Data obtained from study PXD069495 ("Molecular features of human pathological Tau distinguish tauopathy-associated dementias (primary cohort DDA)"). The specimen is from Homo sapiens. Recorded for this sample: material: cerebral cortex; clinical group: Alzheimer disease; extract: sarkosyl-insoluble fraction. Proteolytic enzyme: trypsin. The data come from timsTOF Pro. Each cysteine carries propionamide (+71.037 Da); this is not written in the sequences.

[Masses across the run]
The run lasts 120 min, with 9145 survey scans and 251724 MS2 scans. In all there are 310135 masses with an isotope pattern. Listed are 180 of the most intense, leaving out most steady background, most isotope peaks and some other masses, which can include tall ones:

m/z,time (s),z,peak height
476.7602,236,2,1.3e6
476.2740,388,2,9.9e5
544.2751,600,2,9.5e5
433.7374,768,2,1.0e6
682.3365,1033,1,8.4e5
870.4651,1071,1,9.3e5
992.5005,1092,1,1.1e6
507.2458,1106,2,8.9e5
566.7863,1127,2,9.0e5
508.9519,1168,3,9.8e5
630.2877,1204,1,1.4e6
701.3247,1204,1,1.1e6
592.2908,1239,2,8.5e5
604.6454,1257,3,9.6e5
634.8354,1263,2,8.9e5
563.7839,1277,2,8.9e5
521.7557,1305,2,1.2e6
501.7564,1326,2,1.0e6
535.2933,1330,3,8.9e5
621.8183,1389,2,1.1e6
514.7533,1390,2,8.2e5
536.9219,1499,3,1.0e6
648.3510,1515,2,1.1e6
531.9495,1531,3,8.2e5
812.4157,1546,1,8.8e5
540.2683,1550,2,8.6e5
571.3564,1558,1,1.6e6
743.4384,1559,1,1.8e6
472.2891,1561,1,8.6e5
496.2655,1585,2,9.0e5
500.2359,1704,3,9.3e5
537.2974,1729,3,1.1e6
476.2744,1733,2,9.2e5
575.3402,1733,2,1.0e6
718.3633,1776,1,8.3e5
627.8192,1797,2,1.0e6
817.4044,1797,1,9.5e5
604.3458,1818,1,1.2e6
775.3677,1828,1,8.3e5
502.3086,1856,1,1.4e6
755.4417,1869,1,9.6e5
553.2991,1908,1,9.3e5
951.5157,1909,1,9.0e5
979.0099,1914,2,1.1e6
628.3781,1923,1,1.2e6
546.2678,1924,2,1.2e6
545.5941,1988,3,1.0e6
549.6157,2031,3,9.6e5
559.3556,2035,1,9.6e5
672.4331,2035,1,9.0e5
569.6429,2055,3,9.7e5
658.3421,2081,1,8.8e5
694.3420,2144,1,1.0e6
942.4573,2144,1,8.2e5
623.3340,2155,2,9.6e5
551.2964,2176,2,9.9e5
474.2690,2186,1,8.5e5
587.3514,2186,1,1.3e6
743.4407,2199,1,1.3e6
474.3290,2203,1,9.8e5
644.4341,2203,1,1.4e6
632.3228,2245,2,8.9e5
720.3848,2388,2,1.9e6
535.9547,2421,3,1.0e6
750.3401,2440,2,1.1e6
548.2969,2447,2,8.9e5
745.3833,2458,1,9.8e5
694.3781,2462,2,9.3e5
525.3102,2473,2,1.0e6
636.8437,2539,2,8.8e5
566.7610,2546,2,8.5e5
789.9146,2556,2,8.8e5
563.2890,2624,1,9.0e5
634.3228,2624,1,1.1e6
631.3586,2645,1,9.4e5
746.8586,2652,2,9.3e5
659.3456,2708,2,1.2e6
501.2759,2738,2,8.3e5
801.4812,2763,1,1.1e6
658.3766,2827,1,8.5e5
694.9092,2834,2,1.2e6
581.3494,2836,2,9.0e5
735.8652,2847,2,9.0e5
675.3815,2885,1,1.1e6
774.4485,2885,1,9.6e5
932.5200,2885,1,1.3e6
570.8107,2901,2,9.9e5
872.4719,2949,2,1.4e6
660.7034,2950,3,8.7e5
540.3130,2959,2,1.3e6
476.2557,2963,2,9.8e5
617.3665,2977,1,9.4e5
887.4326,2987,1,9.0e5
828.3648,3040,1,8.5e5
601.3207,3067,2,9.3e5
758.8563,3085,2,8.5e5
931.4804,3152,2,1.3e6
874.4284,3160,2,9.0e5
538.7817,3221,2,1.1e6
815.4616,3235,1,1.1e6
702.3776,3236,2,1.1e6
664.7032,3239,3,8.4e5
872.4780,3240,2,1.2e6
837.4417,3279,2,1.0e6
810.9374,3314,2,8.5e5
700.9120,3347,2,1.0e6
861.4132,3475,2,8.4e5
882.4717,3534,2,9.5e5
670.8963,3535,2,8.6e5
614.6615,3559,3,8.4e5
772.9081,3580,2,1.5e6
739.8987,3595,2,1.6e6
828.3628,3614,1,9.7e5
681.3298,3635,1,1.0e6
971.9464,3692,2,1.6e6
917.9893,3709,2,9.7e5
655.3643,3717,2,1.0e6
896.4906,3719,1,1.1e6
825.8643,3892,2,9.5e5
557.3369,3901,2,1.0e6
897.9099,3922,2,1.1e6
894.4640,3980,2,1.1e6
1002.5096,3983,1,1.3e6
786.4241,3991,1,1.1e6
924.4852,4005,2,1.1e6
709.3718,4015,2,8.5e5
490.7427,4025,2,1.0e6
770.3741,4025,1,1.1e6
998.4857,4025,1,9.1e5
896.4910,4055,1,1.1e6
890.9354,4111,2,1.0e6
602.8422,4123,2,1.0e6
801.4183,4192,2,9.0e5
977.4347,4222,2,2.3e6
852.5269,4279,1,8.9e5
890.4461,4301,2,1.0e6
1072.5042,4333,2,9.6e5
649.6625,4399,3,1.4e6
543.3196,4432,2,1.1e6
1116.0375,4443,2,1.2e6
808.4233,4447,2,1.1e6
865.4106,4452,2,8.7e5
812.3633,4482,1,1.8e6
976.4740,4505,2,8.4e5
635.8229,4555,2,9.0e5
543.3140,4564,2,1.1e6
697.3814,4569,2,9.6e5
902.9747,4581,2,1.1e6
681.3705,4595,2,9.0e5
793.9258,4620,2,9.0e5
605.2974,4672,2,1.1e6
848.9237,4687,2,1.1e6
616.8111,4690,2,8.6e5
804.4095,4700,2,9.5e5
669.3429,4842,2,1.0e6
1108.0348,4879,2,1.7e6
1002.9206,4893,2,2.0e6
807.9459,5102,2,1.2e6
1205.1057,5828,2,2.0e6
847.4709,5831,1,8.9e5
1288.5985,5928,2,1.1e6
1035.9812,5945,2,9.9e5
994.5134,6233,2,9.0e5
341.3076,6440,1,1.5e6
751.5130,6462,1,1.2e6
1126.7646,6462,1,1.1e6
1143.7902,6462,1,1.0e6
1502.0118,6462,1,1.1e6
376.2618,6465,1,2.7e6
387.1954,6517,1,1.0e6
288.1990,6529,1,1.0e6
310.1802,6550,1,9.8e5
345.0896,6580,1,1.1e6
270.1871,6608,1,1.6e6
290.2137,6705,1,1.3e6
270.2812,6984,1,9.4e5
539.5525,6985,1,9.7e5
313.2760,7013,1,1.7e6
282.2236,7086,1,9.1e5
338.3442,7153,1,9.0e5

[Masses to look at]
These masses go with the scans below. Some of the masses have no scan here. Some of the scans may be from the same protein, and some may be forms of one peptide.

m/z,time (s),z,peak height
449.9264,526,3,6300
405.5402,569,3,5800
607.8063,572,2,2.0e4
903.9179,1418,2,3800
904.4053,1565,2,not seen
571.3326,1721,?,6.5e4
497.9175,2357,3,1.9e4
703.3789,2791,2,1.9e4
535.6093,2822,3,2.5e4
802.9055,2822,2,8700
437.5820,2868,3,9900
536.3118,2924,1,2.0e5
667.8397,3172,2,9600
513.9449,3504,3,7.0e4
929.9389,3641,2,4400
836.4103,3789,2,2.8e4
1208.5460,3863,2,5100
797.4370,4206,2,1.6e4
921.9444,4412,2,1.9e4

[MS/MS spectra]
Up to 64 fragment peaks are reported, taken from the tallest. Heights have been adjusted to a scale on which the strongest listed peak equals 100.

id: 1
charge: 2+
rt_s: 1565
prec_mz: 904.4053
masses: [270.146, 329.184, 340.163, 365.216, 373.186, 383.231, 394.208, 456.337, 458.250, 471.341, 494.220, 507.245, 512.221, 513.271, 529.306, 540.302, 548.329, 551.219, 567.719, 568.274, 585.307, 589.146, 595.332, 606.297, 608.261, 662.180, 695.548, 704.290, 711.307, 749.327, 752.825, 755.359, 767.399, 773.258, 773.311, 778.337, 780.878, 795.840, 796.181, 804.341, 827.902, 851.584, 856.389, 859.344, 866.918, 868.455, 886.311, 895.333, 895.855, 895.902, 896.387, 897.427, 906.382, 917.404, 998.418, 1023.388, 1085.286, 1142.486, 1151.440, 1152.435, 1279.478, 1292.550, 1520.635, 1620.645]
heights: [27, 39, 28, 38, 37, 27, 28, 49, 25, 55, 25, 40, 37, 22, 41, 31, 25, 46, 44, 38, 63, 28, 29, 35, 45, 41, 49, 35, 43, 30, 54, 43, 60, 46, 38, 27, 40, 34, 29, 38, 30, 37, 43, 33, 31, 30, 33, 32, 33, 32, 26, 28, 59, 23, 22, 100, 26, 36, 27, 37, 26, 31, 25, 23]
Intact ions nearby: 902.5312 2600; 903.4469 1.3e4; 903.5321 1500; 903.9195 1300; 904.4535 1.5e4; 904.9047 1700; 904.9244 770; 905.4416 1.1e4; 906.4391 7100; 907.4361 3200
Peak labels:
  608.26 y6
  895.33 y9 +DGD
  1023.39 y10 +Q
  1151.44 y11 +Q
  1279.48 y12 +Q
  704.29 y13^2 +Q
  1520.64 y14 +L
  804.34 y15^2 +S
  529.31 b5
  567.72 y11-17^2
  795.84 y15-17^2
  270.15 b3-18
  383.23 b4-18
  767.40 b7-18
  895.90 p-17^2
  329.18 SLQ internal
  1152.44 y11+i
First choice: SLSLQQQQDGDN[Deamidated]GDSSK
Estimated confidence: tentative, 60%
Runners-up: n/a

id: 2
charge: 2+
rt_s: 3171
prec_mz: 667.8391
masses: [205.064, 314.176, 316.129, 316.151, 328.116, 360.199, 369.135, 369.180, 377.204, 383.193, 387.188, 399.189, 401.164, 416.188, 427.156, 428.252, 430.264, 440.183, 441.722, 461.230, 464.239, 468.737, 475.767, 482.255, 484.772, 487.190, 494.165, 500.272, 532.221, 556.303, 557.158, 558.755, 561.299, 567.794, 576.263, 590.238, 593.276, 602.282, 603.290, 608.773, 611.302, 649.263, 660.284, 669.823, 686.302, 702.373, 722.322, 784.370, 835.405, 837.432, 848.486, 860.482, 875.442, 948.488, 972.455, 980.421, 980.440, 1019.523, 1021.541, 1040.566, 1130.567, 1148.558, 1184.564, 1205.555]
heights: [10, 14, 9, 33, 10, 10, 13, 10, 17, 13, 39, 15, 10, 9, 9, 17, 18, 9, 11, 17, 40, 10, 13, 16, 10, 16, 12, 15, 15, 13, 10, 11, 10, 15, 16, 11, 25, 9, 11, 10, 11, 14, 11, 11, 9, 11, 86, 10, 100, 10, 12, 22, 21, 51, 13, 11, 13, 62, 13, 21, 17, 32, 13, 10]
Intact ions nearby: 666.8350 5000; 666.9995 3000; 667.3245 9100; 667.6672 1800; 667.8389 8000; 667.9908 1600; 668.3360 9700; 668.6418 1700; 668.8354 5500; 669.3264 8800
Peak labels:
  377.20 y3 +TEK
  464.24 y4 +S
  593.28 y5 +E
  722.32 y6 +E
  835.41 y7 +L
  948.49 y8 +I
  1019.52 y9 +A
  1148.56 y10 +E
  316.15 b3 +SVE
  387.19 b4 +A
  500.27 b5 +I
  1130.57 y10-18
  369.18 b4-18
  482.26 b5-18
First choice: SVEAILEESTEK
Estimated confidence: firm, 99%
Runners-up: n/a

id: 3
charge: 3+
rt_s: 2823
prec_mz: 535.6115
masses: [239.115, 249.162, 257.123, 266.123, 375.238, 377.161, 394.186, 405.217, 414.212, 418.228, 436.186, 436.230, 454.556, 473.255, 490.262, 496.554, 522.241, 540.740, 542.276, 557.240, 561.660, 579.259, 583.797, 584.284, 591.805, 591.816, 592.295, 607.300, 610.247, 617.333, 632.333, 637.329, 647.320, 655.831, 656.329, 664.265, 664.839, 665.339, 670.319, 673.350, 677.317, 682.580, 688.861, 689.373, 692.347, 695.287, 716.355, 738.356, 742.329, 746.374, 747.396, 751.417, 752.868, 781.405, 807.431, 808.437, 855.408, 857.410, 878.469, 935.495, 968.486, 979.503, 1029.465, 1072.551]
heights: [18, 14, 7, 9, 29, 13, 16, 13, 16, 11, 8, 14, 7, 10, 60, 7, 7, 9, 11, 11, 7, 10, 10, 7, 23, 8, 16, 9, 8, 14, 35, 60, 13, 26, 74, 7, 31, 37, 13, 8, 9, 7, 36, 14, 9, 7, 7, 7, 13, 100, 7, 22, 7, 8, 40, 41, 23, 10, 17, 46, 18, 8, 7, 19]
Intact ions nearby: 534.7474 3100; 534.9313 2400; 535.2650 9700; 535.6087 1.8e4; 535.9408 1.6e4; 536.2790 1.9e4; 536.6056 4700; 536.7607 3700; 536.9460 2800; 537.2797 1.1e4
Peak labels:
  375.24 y3 +VTR
  490.26 y4 +D
  637.33 y5 +F
  807.43 y7 +GL
  878.47 y8 +A
  935.50 y9 +G
  1072.55 y10 +H
  664.84 y12^2 +QQ
  746.37 y13^2 +Y
  405.22 b3 +LYQ
  670.32 b5 +QH
  855.41 b8 +GAG
  968.49 b9 +L
  665.34 b12^2 +FDV
  591.81 y11-18^2
  592.30 y11-17^2
  655.83 y12-18^2
  656.33 b12-18^2
  249.16 a2
  257.12 QQ internal
  266.12 QH internal
  394.19 QQH internal
  808.44 y7+i
First choice: LYQQHGAGLFDVTR
Estimated confidence: firm, 99%
Runners-up: n/a

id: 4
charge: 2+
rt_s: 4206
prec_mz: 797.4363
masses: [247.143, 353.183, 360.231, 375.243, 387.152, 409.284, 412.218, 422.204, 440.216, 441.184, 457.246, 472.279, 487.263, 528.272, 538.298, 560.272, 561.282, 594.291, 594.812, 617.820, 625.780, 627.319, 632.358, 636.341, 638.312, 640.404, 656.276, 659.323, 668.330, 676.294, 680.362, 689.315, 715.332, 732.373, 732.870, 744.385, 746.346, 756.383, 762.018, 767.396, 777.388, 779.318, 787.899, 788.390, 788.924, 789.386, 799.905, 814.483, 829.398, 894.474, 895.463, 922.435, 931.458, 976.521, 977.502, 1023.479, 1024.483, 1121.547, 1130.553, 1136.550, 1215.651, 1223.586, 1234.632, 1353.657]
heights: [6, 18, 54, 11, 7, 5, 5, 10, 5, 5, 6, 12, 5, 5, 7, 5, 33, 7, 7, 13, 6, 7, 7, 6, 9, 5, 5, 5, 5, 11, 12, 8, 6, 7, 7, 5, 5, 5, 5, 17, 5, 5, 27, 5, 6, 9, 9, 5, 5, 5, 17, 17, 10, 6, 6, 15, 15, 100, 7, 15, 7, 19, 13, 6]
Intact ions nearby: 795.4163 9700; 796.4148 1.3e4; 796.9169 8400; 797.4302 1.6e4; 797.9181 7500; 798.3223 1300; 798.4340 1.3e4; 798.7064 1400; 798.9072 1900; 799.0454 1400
Peak labels:
  680.36 y6
  767.40 y7 +S
  895.46 y8 +Q
  1024.48 y9 +E
  1121.55 y10 +P
  561.28 y10^2
  1234.63 y11 +L
  617.82 y11^2
  247.14 b2 +FV
  360.23 b3 +L
  788.92 p-17^2
  412.22 QSPV internal
  638.31 PEQSPV internal
First choice: FVLLPEQSPVSYSK
Estimated confidence: firm, 99%
Runners-up: n/a

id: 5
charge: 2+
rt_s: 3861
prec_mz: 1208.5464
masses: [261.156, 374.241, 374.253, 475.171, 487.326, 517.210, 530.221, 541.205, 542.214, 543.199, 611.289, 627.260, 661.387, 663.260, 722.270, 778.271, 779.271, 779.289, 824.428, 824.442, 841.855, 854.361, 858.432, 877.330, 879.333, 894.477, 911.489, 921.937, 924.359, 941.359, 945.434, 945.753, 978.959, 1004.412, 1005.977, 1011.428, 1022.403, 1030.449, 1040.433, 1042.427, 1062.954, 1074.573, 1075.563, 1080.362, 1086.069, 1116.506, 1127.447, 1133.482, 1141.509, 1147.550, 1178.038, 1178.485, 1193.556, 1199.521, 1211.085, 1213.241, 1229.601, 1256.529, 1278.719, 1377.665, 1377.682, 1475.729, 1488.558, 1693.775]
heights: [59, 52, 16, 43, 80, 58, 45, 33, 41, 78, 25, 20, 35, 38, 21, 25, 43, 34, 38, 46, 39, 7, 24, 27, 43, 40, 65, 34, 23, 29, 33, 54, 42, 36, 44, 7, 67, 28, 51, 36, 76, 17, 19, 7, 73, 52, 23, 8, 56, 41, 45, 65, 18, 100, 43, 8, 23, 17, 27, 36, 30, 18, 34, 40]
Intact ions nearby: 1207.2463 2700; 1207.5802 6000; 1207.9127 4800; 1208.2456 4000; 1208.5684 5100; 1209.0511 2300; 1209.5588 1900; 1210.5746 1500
Peak labels:
  261.16 y2 +NK
  374.24 y3 +L
  487.33 y4 +I
  661.39 y6 +SS
  824.44 y7 +Y
  911.49 y8 +S
  1475.73 y13
  475.17 b6
  663.26 b8 +TS
  778.27 b9 +D
  941.36 b10 +Y
  1040.43 b11 +V
  1127.45 b12 +S
  1005.98 y18-18^2
  1022.40 b11-18
  1488.56 b15-17
  1199.52 p-18^2
First choice: EGSGGSTSDYVSQSYSYSSILNK
Estimated confidence: firm, 99%
Runners-up: n/a

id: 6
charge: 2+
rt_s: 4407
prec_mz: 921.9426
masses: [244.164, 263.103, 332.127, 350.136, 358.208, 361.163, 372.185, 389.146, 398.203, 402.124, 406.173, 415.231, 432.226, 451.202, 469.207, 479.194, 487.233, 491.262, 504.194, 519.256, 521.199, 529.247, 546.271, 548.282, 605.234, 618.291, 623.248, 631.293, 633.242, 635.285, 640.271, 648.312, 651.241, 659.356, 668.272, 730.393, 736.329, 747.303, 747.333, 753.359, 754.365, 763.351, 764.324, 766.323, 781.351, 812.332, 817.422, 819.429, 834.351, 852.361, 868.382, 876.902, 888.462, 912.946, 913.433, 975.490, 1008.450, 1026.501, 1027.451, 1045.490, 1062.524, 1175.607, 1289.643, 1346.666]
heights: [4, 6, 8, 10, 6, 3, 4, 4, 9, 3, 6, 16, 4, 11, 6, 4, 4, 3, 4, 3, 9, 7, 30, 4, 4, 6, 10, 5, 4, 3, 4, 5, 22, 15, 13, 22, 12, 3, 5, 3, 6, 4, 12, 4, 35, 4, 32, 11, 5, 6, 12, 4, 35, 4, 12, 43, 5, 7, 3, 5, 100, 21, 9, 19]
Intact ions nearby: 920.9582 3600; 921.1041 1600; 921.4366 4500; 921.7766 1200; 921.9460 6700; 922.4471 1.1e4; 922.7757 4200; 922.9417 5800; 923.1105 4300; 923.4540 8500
Peak labels:
  244.16 y2 +PK
  358.21 y3 +N
  415.23 y4 +G
  546.27 y5 +M
  659.36 y6 +I
  730.39 y7 +A
  817.42 y8 +S
  888.46 y9 +A
  975.49 y10 +S
  1062.52 y11 +S
  1175.61 y12 +L
  1289.64 y13 +N
  1346.67 y14 +G
  263.10 b2 +FD
  350.14 b3 +S
  668.27 b6 +FGN
  781.35 b7 +L
  868.38 b8 +S
  398.20 y4-17
  529.25 y5-17
  1045.49 y11-17
  332.13 b3-18
  479.19 b4-18
  651.24 b6-17
  763.35 b7-18
  764.32 b7-17
  1008.45 b10-18
  640.27 a6
  753.36 a7
  913.43 p-17^2
  372.19 GNLS internal
  406.17 SFGN internal
  432.23 FGNL internal
First choice: FDSFGNLSSASAIMGNPK
Estimated confidence: firm, 99%
Runners-up: n/a

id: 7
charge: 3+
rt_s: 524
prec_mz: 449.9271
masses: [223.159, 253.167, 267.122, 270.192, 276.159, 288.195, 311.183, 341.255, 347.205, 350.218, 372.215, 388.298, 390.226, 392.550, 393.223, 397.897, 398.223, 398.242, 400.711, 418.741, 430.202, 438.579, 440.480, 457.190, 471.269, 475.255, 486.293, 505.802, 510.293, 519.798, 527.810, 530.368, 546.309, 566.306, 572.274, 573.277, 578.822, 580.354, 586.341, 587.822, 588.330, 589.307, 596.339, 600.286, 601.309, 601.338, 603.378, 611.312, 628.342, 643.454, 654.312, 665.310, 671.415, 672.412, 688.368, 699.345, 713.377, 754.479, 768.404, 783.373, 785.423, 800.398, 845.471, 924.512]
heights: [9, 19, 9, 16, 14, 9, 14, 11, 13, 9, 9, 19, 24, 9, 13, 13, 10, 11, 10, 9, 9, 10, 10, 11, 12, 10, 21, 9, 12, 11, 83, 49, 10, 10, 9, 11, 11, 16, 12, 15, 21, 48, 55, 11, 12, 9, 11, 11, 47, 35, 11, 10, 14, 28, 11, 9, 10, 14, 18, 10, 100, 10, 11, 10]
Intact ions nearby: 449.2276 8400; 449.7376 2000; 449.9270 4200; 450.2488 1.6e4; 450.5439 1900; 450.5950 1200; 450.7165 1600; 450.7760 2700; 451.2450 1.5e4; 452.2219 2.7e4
Peak labels:
  347.21 y3 +TAR
  589.31 y5 +NQ
  688.37 y6 +V
  785.42 y7 +P
  393.22 y7^2
  471.27 y8^2 +R
  527.81 y9^2 +L
  596.34 y10^2 +H
  397.90 y10^3
  572.27 y5-17
  768.40 y7-17
  924.51 y8-17
  587.82 y10-17^2
  546.31 b5-17
  578.82 b11-17^2
  350.22 VHL internal
  611.31 PVNQTA internal
First choice: GVHLRPVNQTAR
Estimated confidence: firm, 99%
Runners-up: n/a

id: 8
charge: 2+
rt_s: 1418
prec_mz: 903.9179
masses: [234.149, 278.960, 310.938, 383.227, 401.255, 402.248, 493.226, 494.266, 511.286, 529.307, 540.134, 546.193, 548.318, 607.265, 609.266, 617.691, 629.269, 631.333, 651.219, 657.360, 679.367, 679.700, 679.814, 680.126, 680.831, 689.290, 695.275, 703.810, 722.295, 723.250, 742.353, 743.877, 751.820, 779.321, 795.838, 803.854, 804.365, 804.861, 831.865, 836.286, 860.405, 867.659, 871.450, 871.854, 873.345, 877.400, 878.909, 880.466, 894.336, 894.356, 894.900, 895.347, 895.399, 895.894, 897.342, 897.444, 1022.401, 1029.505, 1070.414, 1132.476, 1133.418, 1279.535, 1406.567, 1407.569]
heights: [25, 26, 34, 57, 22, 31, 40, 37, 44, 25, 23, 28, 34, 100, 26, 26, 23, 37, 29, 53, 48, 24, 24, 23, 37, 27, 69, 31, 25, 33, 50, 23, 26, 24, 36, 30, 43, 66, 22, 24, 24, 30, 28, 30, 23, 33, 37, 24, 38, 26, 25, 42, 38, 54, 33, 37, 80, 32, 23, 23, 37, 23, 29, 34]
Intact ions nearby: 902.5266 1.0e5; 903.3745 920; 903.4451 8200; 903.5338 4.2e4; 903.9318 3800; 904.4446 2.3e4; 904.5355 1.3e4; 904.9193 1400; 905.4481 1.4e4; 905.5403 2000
Peak labels:
  234.15 y2 +SK
  493.23 y5 +GDS
  607.27 y6 +N
  722.30 y7 +D
  779.32 y8 +G
  894.34 y9 +D
  1022.40 y10 +Q
  1406.57 y13 +QQQ
  803.85 y15^2 +SL
  860.41 y16^2 +L
  529.31 b5
  657.36 b6 +Q
  1133.42 y11-17
  695.28 y13-17^2
  751.82 y14-17^2
  383.23 b4-18
  511.29 b5-18
  894.90 p-18^2
  895.40 p-17^2
  895.35 y9+i
  895.89 p-17^2+i
  1407.57 y13+i
First choice: SLSLQQQQDGDNGDSSK
Estimated confidence: firm, 99%
Runners-up: n/a

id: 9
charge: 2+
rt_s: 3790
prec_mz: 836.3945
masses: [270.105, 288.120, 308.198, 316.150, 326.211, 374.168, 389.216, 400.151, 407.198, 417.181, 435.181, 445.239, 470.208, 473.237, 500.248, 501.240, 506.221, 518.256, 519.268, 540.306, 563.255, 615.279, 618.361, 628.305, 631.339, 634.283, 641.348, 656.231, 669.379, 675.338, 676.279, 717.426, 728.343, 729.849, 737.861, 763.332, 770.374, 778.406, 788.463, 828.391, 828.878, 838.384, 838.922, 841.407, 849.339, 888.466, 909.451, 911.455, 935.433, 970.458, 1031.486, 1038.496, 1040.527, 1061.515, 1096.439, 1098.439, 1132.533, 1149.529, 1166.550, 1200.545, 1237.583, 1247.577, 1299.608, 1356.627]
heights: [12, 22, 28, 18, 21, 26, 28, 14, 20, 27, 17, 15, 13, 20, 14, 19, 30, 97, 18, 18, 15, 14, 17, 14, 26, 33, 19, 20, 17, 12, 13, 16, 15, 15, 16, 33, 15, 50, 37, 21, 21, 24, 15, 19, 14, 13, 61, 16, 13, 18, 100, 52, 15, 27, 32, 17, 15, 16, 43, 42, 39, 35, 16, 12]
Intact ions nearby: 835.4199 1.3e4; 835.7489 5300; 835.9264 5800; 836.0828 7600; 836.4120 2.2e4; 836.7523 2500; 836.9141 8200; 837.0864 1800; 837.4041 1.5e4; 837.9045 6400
Peak labels:
  389.22 y3 +QNK
  518.26 y4 +E
  631.34 y5 +I
  778.41 y6 +F
  909.45 y7 +M
  1038.50 y8 +E
  1166.55 y9 +Q
  1237.58 y10 +A
  288.12 b3 +AES
  435.18 b4 +F
  506.22 b5 +A
  634.28 b6 +Q
  763.33 b7 +E
  500.25 y4-18
  501.24 y4-17
  1149.53 y9-17
  270.11 b3-18
  417.18 b4-18
First choice: AESFAQEMFIEQNK
Estimated confidence: firm, 99%
Runners-up: n/a

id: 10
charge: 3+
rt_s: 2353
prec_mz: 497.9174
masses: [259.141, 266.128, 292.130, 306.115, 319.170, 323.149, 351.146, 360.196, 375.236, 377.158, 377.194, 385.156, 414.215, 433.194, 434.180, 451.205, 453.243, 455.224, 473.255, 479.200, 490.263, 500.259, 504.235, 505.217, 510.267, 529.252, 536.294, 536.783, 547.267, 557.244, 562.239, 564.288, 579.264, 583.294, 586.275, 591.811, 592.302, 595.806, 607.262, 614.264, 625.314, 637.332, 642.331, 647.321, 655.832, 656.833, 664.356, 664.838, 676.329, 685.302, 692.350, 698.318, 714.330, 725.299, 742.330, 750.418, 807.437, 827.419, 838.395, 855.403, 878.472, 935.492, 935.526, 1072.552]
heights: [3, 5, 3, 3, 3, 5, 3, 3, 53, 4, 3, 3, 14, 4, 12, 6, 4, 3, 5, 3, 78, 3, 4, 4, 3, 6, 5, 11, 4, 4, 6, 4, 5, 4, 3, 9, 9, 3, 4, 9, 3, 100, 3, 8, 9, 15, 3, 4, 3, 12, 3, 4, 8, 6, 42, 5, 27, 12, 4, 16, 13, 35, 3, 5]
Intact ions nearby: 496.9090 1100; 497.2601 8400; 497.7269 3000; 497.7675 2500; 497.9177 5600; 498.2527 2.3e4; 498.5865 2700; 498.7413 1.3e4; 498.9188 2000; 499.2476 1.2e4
Relative to scan 3, this peptide measures about 113.08 Da lighter. Recurring here: that scan's y3, y4, y5, y7, y8, y9, y10 and y12^2. Moved by the same mass: that scan's b3 to 292.13 (b2 here), b5 to 557.24 (b4 here), b8 to 742.33 (b7 here), b9 to 855.40 (b8 here).
Peak labels:
  375.24 y3 +VTR
  490.26 y4 +D
  637.33 y5 +F
  319.17 y5^2
  750.42 y6 +L
  807.44 y7 +G
  878.47 y8 +A
  935.49 y9 +G
  1072.55 y10 +H
  536.78 y10^2
  664.84 y12^2 +QQ
  292.13 b2 +YQ
  557.24 b4 +QH
  614.26 b5 +G
  685.30 b6 +A
  742.33 b7 +G
  855.40 b8 +L
  259.14 y2-17
  591.81 y11-18^2
  592.30 y11-17^2
  655.83 y12-18^2
  725.30 b7-17
  838.40 b8-17
  529.25 a4
  586.28 a5
  714.33 a7
  827.42 a8
  323.15 QHG internal
  451.21 QQHG internal
First choice: YQQHGAGLFDVTR
Estimated confidence: firm, 99%
Runners-up: n/a

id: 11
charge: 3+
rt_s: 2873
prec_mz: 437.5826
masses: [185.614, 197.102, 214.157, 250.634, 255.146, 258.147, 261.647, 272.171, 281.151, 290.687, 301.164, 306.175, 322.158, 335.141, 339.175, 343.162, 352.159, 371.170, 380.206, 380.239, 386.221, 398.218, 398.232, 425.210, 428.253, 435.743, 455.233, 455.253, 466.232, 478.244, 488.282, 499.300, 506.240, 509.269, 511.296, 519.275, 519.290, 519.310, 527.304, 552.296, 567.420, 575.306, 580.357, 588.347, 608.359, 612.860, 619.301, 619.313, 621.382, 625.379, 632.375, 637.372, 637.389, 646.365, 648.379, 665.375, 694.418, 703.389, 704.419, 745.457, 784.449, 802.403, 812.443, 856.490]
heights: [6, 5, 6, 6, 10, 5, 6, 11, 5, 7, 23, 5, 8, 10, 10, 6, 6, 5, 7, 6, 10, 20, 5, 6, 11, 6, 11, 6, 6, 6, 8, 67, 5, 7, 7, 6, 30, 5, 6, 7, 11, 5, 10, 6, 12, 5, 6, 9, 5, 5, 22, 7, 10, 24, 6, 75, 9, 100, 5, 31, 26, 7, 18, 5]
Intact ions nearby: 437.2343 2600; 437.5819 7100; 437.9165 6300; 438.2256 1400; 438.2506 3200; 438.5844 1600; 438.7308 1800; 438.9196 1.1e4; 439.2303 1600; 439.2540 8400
Peak labels:
  272.17 y2 +PR
  386.22 y3 +N
  499.30 y4 +L
  646.37 y5 +F
  703.39 y6 +G
  301.16 b3 +SGR
  398.22 b4 +P
  608.36 b6 +PL
  665.38 b7 +G
  812.44 b8 +F
  255.15 y2-17
  380.21 b4-18
  478.24 b5-17
  580.36 a6
  784.45 a8
First choice: SGRPPLGFLNPR
Estimated confidence: firm, 99%
Runners-up: n/a

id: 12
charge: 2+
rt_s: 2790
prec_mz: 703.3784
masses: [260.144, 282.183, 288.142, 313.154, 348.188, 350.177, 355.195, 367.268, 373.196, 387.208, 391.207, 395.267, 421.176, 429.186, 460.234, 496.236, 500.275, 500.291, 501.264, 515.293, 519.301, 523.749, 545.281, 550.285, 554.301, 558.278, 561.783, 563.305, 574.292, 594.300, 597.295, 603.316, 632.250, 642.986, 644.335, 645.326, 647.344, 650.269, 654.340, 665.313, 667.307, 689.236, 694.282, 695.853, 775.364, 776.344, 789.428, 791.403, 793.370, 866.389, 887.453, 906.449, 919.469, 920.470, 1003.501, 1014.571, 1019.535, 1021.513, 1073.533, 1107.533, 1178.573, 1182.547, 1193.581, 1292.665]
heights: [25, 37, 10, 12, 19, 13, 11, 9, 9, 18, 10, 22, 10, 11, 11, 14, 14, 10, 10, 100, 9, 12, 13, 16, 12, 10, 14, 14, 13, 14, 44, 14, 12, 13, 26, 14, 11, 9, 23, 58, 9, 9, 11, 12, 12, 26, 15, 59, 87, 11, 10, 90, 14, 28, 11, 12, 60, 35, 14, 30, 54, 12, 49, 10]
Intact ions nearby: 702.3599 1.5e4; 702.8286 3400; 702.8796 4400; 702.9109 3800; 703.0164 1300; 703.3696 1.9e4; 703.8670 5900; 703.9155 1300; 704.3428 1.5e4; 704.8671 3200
Peak labels:
  348.19 y3 +NSK
  550.29 y5 +TT
  665.31 y6 +D
  793.37 y7 +Q
  906.45 y8 +I
  1019.54 y9 +I
  1193.58 y10 +C
  597.30 y10^2
  387.21 b3 +VLC
  500.29 b4 +I
  775.36 y7-18
  776.34 y7-17
  501.26 y9-18^2
  645.33 y11-17^2
First choice: VLCIIQDTTNSK
Estimated confidence: firm, 99%
Runners-up: n/a

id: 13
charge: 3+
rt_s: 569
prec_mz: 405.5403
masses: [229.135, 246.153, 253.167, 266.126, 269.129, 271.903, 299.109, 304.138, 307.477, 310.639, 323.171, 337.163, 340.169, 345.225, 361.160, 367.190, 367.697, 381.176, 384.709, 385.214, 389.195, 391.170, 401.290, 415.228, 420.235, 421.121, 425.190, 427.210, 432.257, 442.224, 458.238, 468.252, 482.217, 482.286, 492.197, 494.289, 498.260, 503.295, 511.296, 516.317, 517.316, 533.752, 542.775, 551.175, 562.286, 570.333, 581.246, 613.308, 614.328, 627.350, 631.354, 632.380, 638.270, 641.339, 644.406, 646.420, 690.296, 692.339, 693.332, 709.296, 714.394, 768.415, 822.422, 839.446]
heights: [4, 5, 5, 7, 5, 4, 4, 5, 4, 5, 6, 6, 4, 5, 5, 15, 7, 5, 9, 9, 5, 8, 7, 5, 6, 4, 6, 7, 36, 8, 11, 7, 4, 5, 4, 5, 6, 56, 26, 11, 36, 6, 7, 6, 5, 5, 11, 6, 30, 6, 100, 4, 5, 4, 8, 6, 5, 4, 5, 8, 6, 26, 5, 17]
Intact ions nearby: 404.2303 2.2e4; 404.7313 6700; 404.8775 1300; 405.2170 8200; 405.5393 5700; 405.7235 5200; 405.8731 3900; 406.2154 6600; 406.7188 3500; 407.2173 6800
Peak labels:
  246.15 y2 +AR
  345.23 y3 +V
  432.26 y4 +S
  503.30 y5 +A
  631.35 y6 +Q
  768.42 y7 +H
  384.71 y7^2
  839.45 y8 +A
  420.24 y8^2
  415.23 y4-17
  614.33 y6-17
  822.42 y8-17
  266.13 HQ internal
  337.16 AHQ internal
First choice: GGNFAHQASVAR
Estimated confidence: firm, 99%
Runners-up: n/a

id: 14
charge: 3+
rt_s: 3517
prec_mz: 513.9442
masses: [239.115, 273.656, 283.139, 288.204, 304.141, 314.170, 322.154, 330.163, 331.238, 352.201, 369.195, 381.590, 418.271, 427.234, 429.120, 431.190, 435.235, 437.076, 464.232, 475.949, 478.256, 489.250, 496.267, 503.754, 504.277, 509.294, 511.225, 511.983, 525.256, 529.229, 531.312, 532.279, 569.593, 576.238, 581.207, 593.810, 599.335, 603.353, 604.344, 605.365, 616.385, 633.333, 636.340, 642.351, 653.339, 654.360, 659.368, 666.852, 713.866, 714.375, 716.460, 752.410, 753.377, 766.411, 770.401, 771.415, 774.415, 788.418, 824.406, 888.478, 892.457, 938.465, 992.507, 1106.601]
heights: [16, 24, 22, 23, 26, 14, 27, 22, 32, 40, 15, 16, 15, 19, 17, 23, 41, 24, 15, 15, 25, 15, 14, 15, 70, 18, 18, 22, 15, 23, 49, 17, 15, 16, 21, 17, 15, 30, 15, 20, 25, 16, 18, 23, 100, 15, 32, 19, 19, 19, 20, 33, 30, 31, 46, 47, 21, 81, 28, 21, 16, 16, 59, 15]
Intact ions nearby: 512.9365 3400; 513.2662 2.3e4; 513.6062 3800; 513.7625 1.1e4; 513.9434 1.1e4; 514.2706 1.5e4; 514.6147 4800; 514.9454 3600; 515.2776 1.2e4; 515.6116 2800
Peak labels:
  288.20 y2 +LR
  504.28 y4 +TD
  603.35 y5 +V
  766.41 y6 +Y
  992.51 y8 +PE
  713.87 y12^2
  435.24 b4
  774.42 b7 +LPE
First choice: IPSHLPEYVTDLR
Estimated confidence: good, 95%
Runners-up: n/a
Probably co-isolated: THLPGFVEQAEALK/3 at m/z 513.94, with b2 239.12, b3 352.20, y5 531.31, b6 653.34, y6 659.37, b7 752.41, y7 788.42

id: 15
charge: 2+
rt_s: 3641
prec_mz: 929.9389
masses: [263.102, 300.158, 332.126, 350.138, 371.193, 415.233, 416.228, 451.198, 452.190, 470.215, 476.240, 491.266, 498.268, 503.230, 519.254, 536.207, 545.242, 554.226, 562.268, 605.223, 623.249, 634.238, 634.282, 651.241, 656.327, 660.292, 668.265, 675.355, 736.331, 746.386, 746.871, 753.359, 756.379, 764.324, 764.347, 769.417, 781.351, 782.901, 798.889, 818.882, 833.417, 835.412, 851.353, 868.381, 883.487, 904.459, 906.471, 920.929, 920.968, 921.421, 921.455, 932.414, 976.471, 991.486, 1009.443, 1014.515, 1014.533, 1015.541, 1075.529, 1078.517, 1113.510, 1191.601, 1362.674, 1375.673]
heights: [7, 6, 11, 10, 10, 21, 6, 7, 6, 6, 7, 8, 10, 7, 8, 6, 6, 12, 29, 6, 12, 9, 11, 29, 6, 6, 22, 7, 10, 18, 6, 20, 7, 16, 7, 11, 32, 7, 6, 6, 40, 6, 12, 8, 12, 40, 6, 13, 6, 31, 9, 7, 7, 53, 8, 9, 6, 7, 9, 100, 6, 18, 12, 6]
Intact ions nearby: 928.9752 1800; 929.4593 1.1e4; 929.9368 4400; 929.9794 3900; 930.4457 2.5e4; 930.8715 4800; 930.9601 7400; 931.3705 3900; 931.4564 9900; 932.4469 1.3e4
Compared with scan 6, this peptide measures about 15.99 Da heavier. Recurring here: scan 6's b2, b3, b6, b7, b8 and y4. Moved by the same mass: scan 6's y5 to 562.27, y6 to 675.36, y7 to 746.39, y8 to 833.42, y9 to 904.46.
Peak labels:
  415.23 y4
  562.27 y5 +M[Oxidation]
  675.36 y6 +I
  746.39 y7 +A
  833.42 y8 +S
  904.46 y9 +A
  991.49 y10 +S
  1078.52 y11 +S
  1191.60 y12 +L
  1362.67 y14 +GN
  798.89 y16^2 +SF
  263.10 b2 +FD
  350.14 b3 +S
  554.23 b5 +FG
  668.27 b6 +N
  781.35 b7 +L
  868.38 b8 +S
  498.27 y5-64
  545.24 y5-17
  769.42 y8-64
  1014.52 y11-64
  332.13 b3-18
  536.21 b5-18
  651.24 b6-17
  764.32 b7-17
  851.35 b8-17
  753.36 a7
  920.93 p-18^2
  921.42 p-17^2
First choice: FDSFGNLSSASAIM[Oxidation]GNPK
Estimated confidence: good, 95%
Runners-up: n/a

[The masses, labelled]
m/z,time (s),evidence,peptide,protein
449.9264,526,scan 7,GVHLRPVNQTAR,SHTN1
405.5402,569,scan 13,GGNFAHQASVAR,TPP1
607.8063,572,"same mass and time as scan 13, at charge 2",GGNFAHQASVAR,TPP1
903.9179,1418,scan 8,SLSLQQQQDGDNGDSSK,USP47
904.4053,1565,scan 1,SLSLQQQQDGDN[Deamidated]GDSSK (uncertain),"USP47, if the peptide is right"
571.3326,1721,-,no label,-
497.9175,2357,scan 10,YQQHGAGLFDVTR,TPP1
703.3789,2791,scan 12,VLCIIQDTTNSK,USP47
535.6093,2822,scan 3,LYQQHGAGLFDVTR,TPP1
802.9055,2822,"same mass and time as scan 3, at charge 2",LYQQHGAGLFDVTR,TPP1
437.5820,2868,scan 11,SGRPPLGFLNPR,TPP1
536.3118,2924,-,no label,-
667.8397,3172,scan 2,SVEAILEESTEK,USP47
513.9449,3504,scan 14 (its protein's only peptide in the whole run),IPSHLPEYVTDLR,SLIT3 (rests on one peptide)
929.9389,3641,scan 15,FDSFGNLSSASAIM[Oxidation]GNPK,HBG2 (or a close relative)
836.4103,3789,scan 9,AESFAQEMFIEQNK,SHTN1
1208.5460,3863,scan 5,EGSGGSTSDYVSQSYSYSSILNK,USP47
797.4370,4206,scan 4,FVLLPEQSPVSYSK,USP47
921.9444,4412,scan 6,FDSFGNLSSASAIMGNPK,HBG2 (or a close relative)

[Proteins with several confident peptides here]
- Scans 2, 4, 5, 8 and 12: 5 peptides of Ubiquitin carboxyl-terminal hydrolase 47 (USP47, Q96K76). These scans cover residues 43-54, 160-182, 825-838, 868-879 and 882-898 of its 1375 residues. Scan 1 may belong here too.
- Scans 3, 10, 11 and 13: 4 peptides of Tripeptidyl-peptidase 1 (TPP1, O14773). These scans cover residues 248-259 and 495-520 of its 563 residues.
- Scans 7 and 9: 2 peptides of Shootin-1 (SHTN1, A0MZ66). These scans cover residues 231-244 and 420-431 of its 631 residues.